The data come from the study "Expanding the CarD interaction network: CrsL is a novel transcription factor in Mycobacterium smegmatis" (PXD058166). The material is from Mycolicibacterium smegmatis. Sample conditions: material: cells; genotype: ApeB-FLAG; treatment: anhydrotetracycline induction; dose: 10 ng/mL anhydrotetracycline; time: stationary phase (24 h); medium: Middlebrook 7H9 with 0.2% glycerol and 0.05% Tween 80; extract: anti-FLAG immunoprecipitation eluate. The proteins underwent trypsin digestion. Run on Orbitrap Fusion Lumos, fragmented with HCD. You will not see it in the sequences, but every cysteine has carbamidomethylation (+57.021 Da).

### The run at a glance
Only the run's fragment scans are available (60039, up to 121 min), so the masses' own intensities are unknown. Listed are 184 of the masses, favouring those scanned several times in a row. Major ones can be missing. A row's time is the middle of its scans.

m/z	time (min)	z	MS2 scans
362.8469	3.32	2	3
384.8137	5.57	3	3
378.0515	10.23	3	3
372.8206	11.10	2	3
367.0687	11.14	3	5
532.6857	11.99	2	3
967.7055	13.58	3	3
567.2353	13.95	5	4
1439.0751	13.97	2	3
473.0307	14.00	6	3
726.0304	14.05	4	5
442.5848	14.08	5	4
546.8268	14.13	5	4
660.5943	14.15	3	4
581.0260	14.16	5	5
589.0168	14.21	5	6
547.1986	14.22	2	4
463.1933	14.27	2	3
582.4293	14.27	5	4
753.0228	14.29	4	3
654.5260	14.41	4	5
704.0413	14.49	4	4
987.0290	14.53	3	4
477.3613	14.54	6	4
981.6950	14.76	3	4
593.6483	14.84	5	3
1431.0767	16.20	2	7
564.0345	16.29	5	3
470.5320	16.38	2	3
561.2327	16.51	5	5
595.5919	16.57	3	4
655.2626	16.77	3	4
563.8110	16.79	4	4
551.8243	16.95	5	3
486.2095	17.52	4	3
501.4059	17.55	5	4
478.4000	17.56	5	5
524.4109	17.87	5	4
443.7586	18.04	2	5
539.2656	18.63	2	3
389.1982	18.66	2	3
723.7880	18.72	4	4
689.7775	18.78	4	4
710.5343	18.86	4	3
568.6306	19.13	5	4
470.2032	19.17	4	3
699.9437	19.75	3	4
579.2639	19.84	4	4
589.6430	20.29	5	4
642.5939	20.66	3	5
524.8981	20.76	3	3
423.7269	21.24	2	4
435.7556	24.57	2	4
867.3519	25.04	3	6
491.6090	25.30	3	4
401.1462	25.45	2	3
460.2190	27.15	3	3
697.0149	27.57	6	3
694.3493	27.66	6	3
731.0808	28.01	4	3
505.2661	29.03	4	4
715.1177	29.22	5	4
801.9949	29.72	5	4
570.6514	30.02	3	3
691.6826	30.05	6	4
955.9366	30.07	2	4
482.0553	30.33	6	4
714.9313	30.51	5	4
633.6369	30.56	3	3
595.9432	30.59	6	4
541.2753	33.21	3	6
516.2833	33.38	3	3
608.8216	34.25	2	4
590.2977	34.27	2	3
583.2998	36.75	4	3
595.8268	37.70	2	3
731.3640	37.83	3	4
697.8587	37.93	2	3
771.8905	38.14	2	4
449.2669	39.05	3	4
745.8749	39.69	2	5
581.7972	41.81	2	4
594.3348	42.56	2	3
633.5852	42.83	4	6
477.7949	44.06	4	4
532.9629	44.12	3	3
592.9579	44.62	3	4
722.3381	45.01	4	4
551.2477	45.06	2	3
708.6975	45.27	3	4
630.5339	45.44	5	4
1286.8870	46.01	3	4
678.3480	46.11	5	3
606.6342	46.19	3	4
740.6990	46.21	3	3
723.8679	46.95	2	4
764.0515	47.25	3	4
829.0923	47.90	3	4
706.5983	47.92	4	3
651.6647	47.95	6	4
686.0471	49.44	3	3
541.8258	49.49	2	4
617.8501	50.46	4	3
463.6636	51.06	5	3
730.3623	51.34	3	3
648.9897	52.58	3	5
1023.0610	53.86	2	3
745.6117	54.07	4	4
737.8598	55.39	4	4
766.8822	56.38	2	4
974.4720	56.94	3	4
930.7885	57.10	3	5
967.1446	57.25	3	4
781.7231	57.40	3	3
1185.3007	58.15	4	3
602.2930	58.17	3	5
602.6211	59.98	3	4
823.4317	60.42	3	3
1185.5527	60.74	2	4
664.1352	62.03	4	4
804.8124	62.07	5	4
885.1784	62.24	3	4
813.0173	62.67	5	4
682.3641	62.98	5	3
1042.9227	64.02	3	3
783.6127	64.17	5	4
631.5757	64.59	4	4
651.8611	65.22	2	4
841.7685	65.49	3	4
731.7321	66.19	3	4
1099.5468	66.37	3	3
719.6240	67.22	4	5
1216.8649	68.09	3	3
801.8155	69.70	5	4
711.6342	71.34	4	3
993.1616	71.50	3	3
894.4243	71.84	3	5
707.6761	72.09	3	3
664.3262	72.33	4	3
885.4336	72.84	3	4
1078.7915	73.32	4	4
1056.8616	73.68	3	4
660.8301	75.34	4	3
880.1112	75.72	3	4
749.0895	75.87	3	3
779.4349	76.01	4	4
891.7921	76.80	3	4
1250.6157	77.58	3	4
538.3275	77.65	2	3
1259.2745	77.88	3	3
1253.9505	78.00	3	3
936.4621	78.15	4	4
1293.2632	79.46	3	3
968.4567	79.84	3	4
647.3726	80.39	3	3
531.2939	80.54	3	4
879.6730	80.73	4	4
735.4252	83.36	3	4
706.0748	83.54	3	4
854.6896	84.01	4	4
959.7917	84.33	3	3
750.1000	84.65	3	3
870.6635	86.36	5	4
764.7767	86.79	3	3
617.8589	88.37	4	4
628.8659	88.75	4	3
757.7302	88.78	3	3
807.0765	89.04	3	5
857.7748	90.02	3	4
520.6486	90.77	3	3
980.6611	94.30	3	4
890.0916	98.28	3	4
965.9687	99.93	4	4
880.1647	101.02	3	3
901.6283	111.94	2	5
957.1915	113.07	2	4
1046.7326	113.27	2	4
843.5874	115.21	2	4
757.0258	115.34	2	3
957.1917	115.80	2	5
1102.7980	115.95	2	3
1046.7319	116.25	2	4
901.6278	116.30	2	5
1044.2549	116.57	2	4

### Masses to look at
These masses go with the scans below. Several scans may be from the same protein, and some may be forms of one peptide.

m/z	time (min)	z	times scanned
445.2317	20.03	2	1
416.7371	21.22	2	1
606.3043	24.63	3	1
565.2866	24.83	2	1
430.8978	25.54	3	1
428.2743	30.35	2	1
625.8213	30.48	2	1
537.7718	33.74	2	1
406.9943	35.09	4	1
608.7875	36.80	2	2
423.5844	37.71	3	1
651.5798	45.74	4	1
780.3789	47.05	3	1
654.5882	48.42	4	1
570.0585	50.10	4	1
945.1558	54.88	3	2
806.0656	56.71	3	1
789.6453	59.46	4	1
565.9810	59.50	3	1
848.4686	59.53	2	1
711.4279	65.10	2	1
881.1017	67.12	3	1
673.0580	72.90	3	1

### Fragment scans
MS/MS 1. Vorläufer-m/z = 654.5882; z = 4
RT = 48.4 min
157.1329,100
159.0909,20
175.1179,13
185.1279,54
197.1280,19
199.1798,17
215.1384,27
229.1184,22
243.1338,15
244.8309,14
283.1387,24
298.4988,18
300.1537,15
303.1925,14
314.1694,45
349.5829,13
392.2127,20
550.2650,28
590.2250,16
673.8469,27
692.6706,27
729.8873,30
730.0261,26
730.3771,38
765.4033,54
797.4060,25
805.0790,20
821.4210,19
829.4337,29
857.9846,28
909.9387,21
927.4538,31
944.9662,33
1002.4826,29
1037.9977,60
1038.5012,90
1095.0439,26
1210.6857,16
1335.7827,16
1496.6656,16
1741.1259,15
Potential peptides: {"AIEIIADACQALNFSHQHGIIHR selected as M+1": "90%"}
Fragment assignments: [(157.1329, "a2"), (175.1179, "y1"), (185.1279, "b2"), (215.1384, "internal-IE-CO"), (243.1338, "internal-IE"), (300.1537, "internal-IAD"), (314.1694, "b3"), (729.8873, "y12++"), (730.0261, "y19+++"), (765.4033, "y13++"), (829.4337, "y14++"), (944.9662, "y16++"), (1002.4826, "y17++"), (1037.9977, "y18++"), (1038.5012, "y18++ 13C")]

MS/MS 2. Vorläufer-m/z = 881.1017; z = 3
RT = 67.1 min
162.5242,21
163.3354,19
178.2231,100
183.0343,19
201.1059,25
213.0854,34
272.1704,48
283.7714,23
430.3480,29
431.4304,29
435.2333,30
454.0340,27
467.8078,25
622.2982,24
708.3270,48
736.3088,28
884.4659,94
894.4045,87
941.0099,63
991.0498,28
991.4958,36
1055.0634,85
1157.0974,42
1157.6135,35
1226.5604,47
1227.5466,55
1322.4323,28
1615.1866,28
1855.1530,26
Potential peptides: {"VSKGNQFVMPDLVGQFWSDAYPR": "90%"}
Fragment assignments: [(272.1704, "y2"), (435.2333, "y3"), (708.3270, "y6"), (894.4045, "y7"), (991.4958, "b9"), (1226.5604, "y10")]

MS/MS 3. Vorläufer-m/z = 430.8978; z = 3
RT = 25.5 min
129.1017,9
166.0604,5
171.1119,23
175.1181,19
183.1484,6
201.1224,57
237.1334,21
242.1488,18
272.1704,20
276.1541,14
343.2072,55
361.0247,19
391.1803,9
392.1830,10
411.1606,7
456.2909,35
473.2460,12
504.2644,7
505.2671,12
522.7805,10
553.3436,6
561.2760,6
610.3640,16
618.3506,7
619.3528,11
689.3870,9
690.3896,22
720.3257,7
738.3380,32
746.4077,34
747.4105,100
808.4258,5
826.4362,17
Potential peptides: {"DIVHTDGPIAPR": "99%"}
Fragment assignments: [(175.1181, "y1"), (201.1224, "a2"), (237.1334, "internal-VH"), (272.1704, "y2"), (343.2072, "y3"), (411.1606, "internal-HTDG"), (456.2909, "y4"), (473.2460, "y9-H2O++"), (522.7805, "y10-H2O++"), (553.3436, "y5"), (610.3640, "y6"), (720.3257, "b7-H2O"), (738.3380, "b7"), (808.4258, "y8-H2O"), (826.4362, "y8")]

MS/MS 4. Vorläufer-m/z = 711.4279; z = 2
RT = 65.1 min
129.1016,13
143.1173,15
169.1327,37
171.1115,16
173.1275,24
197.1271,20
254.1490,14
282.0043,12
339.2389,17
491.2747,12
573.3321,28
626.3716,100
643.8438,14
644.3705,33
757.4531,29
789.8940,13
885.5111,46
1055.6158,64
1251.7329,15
Potential peptides: {"AVPVGLQLAGDLLR": "90%"}
Fragment assignments: [(143.1173, "a2"), (169.1327, "internal-VP-CO"), (171.1115, "b2"), (197.1271, "internal-VP"), (254.1490, "internal-PVG"), (573.3321, "y5"), (626.3716, "y12++"), (644.3705, "y6"), (757.4531, "y7"), (885.5111, "y8"), (1055.6158, "y10"), (1251.7329, "y12")]

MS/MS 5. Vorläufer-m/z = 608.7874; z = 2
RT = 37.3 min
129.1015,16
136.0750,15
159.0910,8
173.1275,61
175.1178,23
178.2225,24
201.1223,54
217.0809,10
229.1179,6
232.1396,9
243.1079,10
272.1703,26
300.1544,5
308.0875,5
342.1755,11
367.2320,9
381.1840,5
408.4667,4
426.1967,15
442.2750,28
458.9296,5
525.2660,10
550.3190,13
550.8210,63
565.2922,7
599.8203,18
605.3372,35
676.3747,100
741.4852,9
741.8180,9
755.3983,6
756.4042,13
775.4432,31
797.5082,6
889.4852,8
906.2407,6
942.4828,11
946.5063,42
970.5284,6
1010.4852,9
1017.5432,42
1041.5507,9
Potential peptides: no confident match
Several fragments fit a peptide of similar m/z: SLAGNVAYGLPR/2 at m/z 609.34, with y1 175.1178, b2 201.1223, y2 272.1703, y4 442.2750, y5 605.3372, y6 676.3747, y7 775.4432, y8 889.4852, y9 946.5063, y10 1017.5432

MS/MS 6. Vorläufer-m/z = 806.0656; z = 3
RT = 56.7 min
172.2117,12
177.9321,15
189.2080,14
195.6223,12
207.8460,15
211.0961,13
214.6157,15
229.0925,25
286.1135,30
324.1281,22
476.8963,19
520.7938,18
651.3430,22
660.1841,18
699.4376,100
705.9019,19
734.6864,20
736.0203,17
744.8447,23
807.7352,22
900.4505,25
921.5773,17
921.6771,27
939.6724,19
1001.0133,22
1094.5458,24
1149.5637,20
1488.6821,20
Potential peptides: {"NNGMTVVVISHDFTGLEGLCPR": "60%", "other": "40%"}
Fragment assignments: [(229.0925, "b2"), (286.1135, "b3"), (744.8447, "y13++"), (900.4505, "y16++"), (1094.5458, "y20++"), (1149.5637, "y10"), (1488.6821, "y13")]

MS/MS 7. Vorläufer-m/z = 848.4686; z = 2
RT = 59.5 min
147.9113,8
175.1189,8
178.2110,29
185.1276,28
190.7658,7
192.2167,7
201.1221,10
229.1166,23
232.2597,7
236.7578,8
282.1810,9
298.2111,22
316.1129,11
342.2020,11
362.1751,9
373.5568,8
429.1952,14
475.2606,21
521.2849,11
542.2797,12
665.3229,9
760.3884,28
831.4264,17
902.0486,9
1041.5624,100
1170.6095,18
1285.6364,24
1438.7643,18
Potential peptides: {"ALILDEPLAGLDAASAR": "99%"}
Fragment assignments: [(175.1189, "y1"), (185.1276, "b2"), (201.1221, "internal-LD-CO"), (229.1166, "internal-LD"), (282.1810, "internal-PLA"), (298.2111, "b3"), (342.2020, "internal-ILD"), (475.2606, "y5"), (521.2849, "y11++"), (760.3884, "y8"), (831.4264, "y9"), (1041.5624, "y11"), (1170.6095, "y12"), (1285.6364, "y13")]

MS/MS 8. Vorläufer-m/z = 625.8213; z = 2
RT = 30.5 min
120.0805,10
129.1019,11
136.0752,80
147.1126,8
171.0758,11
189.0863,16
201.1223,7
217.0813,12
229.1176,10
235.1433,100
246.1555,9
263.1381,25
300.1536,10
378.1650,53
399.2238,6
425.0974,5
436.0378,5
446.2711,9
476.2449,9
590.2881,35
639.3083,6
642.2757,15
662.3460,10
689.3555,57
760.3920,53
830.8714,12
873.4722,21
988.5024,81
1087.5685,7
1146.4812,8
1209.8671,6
Potential peptides: {"YVDLAVNTEAR": "99%"}
Fragment assignments: [(136.0752, "immonium Y"), (201.1223, "internal-DL-CO"), (229.1176, "internal-DL"), (235.1433, "a2"), (246.1555, "y2"), (263.1381, "b2"), (300.1536, "internal-DLA"), (378.1650, "b3"), (399.2238, "internal-VDLA"), (476.2449, "y4"), (590.2881, "y5"), (689.3555, "y6"), (760.3920, "y7"), (873.4722, "y8"), (988.5024, "y9"), (1087.5685, "y10")]

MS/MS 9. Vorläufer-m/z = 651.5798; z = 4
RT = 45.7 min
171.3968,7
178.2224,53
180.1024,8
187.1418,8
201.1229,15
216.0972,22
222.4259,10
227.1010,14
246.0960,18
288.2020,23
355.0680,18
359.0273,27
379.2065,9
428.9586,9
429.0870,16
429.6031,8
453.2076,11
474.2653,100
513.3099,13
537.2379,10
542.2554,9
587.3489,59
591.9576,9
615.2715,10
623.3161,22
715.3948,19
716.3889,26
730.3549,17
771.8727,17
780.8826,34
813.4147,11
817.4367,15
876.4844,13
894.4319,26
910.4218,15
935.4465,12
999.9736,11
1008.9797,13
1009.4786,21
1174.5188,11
Potential peptides: {"TVHDAVSEAIGEHITPETELGELR": "90%"}
Fragment assignments: [(201.1229, "b2"), (227.1010, "internal-PE"), (288.2020, "y2"), (453.2076, "b4"), (474.2653, "y4"), (587.3489, "y5"), (623.3161, "b6"), (716.3889, "y6"), (730.3549, "b14++"), (771.8727, "b15-H2O++"), (780.8826, "b15++"), (817.4367, "y7"), (910.4218, "b9"), (935.4465, "b18-H2O++"), (999.9736, "b19-H2O++"), (1008.9797, "b19++"), (1009.4786, "b19++ 13C")]

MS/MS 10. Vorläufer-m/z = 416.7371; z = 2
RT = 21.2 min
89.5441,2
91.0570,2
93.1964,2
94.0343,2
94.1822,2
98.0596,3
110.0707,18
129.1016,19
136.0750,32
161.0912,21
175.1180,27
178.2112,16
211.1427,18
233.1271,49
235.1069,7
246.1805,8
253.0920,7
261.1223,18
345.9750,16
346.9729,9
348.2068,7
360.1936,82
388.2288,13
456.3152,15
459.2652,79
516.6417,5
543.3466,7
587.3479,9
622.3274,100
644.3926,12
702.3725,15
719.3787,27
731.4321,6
Potential peptides: {"LPYAVNR": "90%"}
Fragment assignments: [(136.0750, "immonium Y"), (175.1180, "y1"), (211.1427, "b2"), (233.1271, "internal-PY-CO"), (235.1069, "internal-YA"), (261.1223, "internal-PY"), (360.1936, "y6++"), (388.2288, "y3"), (459.2652, "y4"), (622.3274, "y5"), (719.3787, "y6")]

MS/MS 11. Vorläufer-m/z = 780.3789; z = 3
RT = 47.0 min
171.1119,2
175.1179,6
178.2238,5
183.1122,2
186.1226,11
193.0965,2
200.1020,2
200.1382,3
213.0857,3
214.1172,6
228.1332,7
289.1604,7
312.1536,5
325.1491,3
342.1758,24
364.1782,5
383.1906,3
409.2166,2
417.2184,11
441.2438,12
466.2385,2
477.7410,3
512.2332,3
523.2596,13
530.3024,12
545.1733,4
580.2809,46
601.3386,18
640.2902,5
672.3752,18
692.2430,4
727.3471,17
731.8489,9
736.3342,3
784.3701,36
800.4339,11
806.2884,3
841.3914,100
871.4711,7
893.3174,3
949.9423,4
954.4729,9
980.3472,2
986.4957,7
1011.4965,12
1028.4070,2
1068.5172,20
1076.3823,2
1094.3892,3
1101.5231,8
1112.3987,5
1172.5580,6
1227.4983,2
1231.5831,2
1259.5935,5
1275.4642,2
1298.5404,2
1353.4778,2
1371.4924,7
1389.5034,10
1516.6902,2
Potential peptides: {"NVQVPDVAEQSADDAQAALQNR": "99%"}
Fragment assignments: [(175.1179, "y1"), (186.1226, "a2"), (214.1172, "b2"), (289.1604, "y2"), (312.1536, "internal-VPD"), (325.1491, "b3-NH3"), (342.1758, "b3"), (383.1906, "internal-PDVA"), (417.2184, "y3"), (441.2438, "b4"), (512.2332, "internal-PDVAE"), (530.3024, "y4"), (601.3386, "y5"), (640.2902, "internal-PDVAEQ"), (672.3752, "y6"), (800.4339, "y7"), (871.4711, "y8"), (949.9423, "y18++"), (986.4957, "y9"), (1101.5231, "y10"), (1172.5580, "y11"), (1259.5935, "y12"), (1516.6902, "y14")]

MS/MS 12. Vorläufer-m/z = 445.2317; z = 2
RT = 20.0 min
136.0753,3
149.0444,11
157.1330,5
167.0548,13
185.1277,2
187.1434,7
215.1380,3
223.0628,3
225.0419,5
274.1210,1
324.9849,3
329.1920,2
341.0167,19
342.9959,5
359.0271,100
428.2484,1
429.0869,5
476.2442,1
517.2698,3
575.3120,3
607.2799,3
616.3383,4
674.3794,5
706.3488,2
Potential peptides: {"LCVGGVER": "90%"}
Fragment assignments: [(274.1210, "b2"), (517.2698, "y5"), (616.3383, "y6")]

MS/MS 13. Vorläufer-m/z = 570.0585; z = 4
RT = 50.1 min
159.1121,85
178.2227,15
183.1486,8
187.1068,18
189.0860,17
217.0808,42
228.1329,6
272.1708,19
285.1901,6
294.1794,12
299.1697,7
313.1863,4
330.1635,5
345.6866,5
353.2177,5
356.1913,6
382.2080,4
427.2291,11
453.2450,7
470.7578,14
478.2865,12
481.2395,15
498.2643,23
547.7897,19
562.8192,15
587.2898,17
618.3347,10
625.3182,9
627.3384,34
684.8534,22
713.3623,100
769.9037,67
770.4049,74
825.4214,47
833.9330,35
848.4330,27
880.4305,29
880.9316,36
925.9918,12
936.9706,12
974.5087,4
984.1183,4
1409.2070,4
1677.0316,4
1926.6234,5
Potential peptides: {"AAGLNALQLGDEAILHPDRFR": "99%"}
Fragment assignments: [(228.1329, "internal-LN"), (285.1901, "a4"), (299.1697, "internal-LNA"), (313.1863, "b4"), (345.6866, "y5++"), (356.1913, "internal-AGLN"), (427.2291, "b5"), (470.7578, "y7++"), (478.2865, "y3"), (481.2395, "b6-NH3"), (498.2643, "b6"), (562.8192, "y9++"), (618.3347, "y10-H2O++"), (627.3384, "y10++"), (684.8534, "y11++"), (713.3623, "y12++"), (769.9037, "y13++"), (770.4049, "y13++ 13C"), (825.4214, "y14-NH3++"), (833.9330, "y14++"), (925.9918, "y16++"), (974.5087, "y17-NH3++")]

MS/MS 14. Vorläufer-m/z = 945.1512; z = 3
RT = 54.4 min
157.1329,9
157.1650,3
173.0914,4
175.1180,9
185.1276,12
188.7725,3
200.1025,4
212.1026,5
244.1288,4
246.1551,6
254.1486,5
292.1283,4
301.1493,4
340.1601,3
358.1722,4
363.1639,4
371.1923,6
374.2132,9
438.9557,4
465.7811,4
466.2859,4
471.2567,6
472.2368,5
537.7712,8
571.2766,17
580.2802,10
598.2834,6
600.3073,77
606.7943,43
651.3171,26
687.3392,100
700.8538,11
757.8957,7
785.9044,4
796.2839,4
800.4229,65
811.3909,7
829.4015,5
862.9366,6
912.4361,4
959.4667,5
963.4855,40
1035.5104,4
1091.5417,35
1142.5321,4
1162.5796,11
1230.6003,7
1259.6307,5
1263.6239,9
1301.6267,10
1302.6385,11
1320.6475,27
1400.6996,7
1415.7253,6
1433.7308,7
Potential peptides: {"ALADTGNSVTQTAAVIGTAQYLSPEQAR": "99%"}
Fragment assignments: [(157.1329, "a2"), (173.0914, "internal-TA"), (175.1180, "y1"), (185.1276, "b2"), (200.1025, "internal-AQ"), (244.1288, "internal-TAA"), (246.1551, "y2"), (292.1283, "internal-QY"), (301.1493, "internal-NSV"), (358.1722, "internal-GNSV"), (363.1639, "internal-AQY"), (371.1923, "b4"), (374.2132, "y3"), (472.2368, "b5"), (600.3073, "y5"), (687.3392, "y6"), (757.8957, "y14-H2O++"), (800.4229, "y7"), (811.3909, "b9-H2O"), (829.4015, "b9"), (912.4361, "b10-H2O"), (963.4855, "y8"), (1091.5417, "y9"), (1142.5321, "b12-NH3"), (1162.5796, "y10"), (1230.6003, "b13"), (1263.6239, "y11"), (1301.6267, "b14"), (1302.6385, "y12-H2O"), (1320.6475, "y12"), (1400.6996, "b15"), (1415.7253, "y13-H2O"), (1433.7308, "y13")]

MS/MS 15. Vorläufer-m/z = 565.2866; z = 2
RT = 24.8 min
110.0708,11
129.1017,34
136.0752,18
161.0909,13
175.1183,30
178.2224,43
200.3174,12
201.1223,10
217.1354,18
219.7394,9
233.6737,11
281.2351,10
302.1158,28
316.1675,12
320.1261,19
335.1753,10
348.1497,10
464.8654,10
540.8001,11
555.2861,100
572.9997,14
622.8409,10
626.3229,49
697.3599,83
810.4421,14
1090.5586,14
Potential peptides: {"TSMLAAPPADR": "98%"}
Fragment assignments: [(161.0909, "a2"), (175.1183, "y1"), (302.1158, "b3-H2O"), (316.1675, "internal-MLA"), (320.1261, "b3"), (555.2861, "y5"), (626.3229, "y6"), (697.3599, "y7"), (810.4421, "y8")]

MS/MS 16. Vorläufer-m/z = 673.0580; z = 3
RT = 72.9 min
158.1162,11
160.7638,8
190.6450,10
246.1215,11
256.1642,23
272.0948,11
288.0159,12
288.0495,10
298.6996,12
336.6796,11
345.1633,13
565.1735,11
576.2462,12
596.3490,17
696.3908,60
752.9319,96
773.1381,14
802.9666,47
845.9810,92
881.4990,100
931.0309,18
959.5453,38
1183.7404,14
Potential peptides: {"VGVASVIAEGFLVLPFSRR": "90%"}
Fragment assignments: [(256.1642, "b3"), (596.3490, "y10++"), (696.3908, "y12++"), (752.9319, "y13++"), (845.9810, "y15++"), (881.4990, "y16++"), (931.0309, "y17++"), (959.5453, "y18++")]

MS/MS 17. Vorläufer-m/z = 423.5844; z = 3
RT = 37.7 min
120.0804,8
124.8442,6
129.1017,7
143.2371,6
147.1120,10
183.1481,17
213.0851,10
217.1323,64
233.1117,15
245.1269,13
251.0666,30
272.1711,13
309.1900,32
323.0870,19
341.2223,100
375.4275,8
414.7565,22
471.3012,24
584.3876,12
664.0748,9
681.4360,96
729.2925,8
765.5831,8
Potential peptides: {"ETLPFPLAKPR": "99%"}
Fragment assignments: [(120.0804, "immonium F"), (213.0851, "b2-H2O"), (217.1323, "internal-PF-CO"), (245.1269, "internal-PF"), (272.1711, "y2"), (309.1900, "y8+++"), (341.2223, "y6++"), (414.7565, "y7++"), (471.3012, "y4"), (584.3876, "y5"), (681.4360, "y6")]

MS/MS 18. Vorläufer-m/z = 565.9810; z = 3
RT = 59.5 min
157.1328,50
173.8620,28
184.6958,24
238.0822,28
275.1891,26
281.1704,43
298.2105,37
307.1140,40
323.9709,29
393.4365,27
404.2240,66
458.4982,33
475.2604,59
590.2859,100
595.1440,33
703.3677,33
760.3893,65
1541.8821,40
The same neutral mass as scan 7, in a different charge state and at about the same time. The peaks in common include scan 7's b3, y5 and y8.
Potential peptides: {"ALILDEPLAGLDAASAR": "90%"}
Fragment assignments: [(157.1328, "a2"), (298.2105, "b3"), (404.2240, "y4"), (475.2604, "y5"), (590.2859, "y6"), (703.3677, "y7"), (760.3893, "y8")]

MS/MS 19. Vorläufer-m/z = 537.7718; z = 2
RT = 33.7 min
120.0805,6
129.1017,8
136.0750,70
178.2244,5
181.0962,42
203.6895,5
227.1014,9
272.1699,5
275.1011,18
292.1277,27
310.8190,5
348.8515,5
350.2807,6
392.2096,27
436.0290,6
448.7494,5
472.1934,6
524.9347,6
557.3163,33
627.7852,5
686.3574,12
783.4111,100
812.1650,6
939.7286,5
Potential peptides: {"YQPEWVPR": "99%"}
Fragment assignments: [(136.0750, "immonium Y"), (227.1014, "internal-PE"), (272.1699, "y2"), (275.1011, "b2-NH3"), (292.1277, "b2"), (392.2096, "y6++"), (557.3163, "y4"), (686.3574, "y5"), (783.4111, "y6")]

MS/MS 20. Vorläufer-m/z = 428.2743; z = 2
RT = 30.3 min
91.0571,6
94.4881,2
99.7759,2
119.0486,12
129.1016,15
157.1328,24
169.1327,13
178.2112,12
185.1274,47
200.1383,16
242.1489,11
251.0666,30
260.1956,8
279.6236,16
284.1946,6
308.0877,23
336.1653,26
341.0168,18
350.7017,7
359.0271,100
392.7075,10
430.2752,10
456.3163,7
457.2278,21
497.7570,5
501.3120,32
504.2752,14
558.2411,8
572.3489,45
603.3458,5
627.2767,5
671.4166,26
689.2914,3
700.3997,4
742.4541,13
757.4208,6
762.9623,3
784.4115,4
Potential peptides: {"LAVAAALAR": "99%"}
Fragment assignments: [(157.1328, "a2"), (185.1274, "b2"), (242.1489, "internal-AVA"), (284.1946, "b3"), (430.2752, "y4"), (501.3120, "y5"), (572.3489, "y6"), (671.4166, "y7"), (742.4541, "y8")]

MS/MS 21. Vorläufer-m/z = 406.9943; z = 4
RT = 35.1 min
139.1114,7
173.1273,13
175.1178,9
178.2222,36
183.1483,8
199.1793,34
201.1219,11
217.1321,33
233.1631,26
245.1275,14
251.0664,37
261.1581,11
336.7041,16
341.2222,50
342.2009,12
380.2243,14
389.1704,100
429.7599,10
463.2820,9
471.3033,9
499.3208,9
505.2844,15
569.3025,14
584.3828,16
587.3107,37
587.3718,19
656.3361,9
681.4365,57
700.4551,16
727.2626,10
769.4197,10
Against scan 17, the neutral mass is about 356.22 Da heavier. Recurring here: scan 17's y4, y5, y6 and y6++.
Potential peptides: {"SIRETLPFPLAKPR": "99%"}
Fragment assignments: [(173.1273, "a2"), (175.1178, "y1"), (201.1219, "b2"), (341.2222, "y6++"), (463.2820, "y8++"), (471.3033, "y4"), (569.3025, "b5-H2O"), (584.3828, "y5"), (587.3107, "b5"), (681.4365, "y6")]

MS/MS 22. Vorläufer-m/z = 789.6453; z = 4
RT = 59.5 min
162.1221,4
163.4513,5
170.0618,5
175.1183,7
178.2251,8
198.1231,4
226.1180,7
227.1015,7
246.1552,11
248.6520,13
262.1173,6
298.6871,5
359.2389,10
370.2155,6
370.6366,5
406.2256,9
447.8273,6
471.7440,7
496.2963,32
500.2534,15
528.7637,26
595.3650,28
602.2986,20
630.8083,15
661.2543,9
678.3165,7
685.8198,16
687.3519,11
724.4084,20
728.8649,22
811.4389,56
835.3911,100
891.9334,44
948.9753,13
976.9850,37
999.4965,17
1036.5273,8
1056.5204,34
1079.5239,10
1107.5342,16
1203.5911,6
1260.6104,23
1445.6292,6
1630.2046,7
Potential peptides: {"(ac)-TTPQHLSDRYELGEILGFGGMSEVHLAR": "99%"}
Fragment assignments: [(175.1183, "y1"), (198.1231, "internal-PQ-CO"), (226.1180, "internal-PQ"), (227.1015, "b2-H2O"), (246.1552, "y2"), (248.6520, "y4++"), (262.1173, "internal-GFG"), (359.2389, "y3"), (406.2256, "y7++"), (471.7440, "y8++"), (496.2963, "y4"), (500.2534, "y9++"), (528.7637, "y10++"), (595.3650, "y5"), (602.2986, "y11++"), (630.8083, "y12++"), (678.3165, "internal-PQHLSD"), (685.8198, "b11++"), (687.3519, "y13++"), (724.4084, "y6"), (811.4389, "y7"), (835.3911, "b14++"), (891.9334, "b15++"), (948.9753, "y18-H2O++"), (976.9850, "b17++"), (999.4965, "y9"), (1056.5204, "y10"), (1107.5342, "b20++"), (1203.5911, "y11"), (1260.6104, "y12")]

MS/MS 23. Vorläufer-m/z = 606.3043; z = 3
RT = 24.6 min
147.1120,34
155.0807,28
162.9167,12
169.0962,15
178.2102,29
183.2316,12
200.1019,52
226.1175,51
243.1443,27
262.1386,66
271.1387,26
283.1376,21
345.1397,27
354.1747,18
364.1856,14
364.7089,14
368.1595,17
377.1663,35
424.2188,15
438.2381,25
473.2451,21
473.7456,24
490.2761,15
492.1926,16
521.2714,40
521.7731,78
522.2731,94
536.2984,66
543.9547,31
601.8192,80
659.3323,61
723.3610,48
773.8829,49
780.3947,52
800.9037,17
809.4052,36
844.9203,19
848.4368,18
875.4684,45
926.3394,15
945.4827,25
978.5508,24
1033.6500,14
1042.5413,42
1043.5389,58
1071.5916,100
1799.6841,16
Potential peptides: {"AGAATQDMPVPRPAGYSK": "99%"}
Fragment assignments: [(147.1120, "y1"), (169.0962, "internal-PA"), (200.1019, "b3"), (226.1175, "internal-PAG"), (243.1443, "a4"), (271.1387, "b4"), (345.1397, "internal-TQD"), (354.1747, "b5-H2O"), (438.2381, "y8++"), (536.2984, "y10++"), (601.8192, "y11++"), (659.3323, "y12++"), (723.3610, "y13++"), (773.8829, "y14++"), (809.4052, "y15++"), (844.9203, "y16++"), (875.4684, "y8"), (1071.5916, "y10")]

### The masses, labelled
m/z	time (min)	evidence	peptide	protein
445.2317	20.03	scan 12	LCVGGVER	lysX
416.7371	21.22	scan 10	LPYAVNR	lysX
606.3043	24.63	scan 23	AGAATQDMPVPRPAGYSK	pknB
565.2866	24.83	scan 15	TSMLAAPPADR	pknB
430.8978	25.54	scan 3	DIVHTDGPIAPR	pknB
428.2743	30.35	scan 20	LAVAAALAR	Transmembrane ATP-binding protein ABC transporter (I7FHG3)
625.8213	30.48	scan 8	YVDLAVNTEAR	lysX
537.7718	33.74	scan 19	YQPEWVPR	lysX
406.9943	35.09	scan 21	SIRETLPFPLAKPR	lysX
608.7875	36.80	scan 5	no label	-
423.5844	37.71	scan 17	ETLPFPLAKPR	lysX
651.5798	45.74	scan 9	TVHDAVSEAIGEHITPETELGELR	lysX
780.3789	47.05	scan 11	NVQVPDVAEQSADDAQAALQNR	pknB
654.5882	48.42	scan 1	AIEIIADACQALNFSHQHGIIHR selected as M+1	pknB
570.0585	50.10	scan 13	AAGLNALQLGDEAILHPDRFR	lysX
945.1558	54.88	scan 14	ALADTGNSVTQTAAVIGTAQYLSPEQAR	pknB
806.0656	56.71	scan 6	NNGMTVVVISHDFTGLEGLCPR (uncertain)	Transmembrane ATP-binding protein ABC transporter (I7FHG3), if the peptide is right
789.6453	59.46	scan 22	(ac)-TTPQHLSDRYELGEILGFGGMSEVHLAR	pknB
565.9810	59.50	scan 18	ALILDEPLAGLDAASAR	Transmembrane ATP-binding protein ABC transporter (I7FHG3)
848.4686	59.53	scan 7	ALILDEPLAGLDAASAR	Transmembrane ATP-binding protein ABC transporter (I7FHG3)
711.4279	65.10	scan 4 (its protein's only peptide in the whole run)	AVPVGLQLAGDLLR	Nuclear transport factor 2 (I7FF11) (rests on one peptide)
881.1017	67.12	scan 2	VSKGNQFVMPDLVGQFWSDAYPR	pknB
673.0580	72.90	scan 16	VGVASVIAEGFLVLPFSRR	lysX

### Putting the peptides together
- Scans 1, 2, 3, 11, 14, 15, 22 and 23: 8 peptides of Serine/threonine-protein kinase PknB (pknB, A0QNG1). These scans cover residues 2-29, 102-113, 115-137, 162-189, 294-322, 358-379 and 554-576 of its 625 residues.
- Scans 7, 18 and 20: 2 peptides of Transmembrane ATP-binding protein ABC transporter (MSMEI_4360, I7FHG3). These scans cover residues 397-405 and 644-660 of its 713 residues. Scan 6 may belong here too.
- Scans 8, 9, 10, 12, 13, 16, 17, 19 and 21: 9 peptides of Lysylphosphatidylglycerol biosynthesis bifunctional protein LysX (lysX, A0QYV1). These scans cover residues 185-191, 337-357, 536-543, 556-574, 767-777, 843-850, 932-955 and 1093-1106 of its 1106 residues.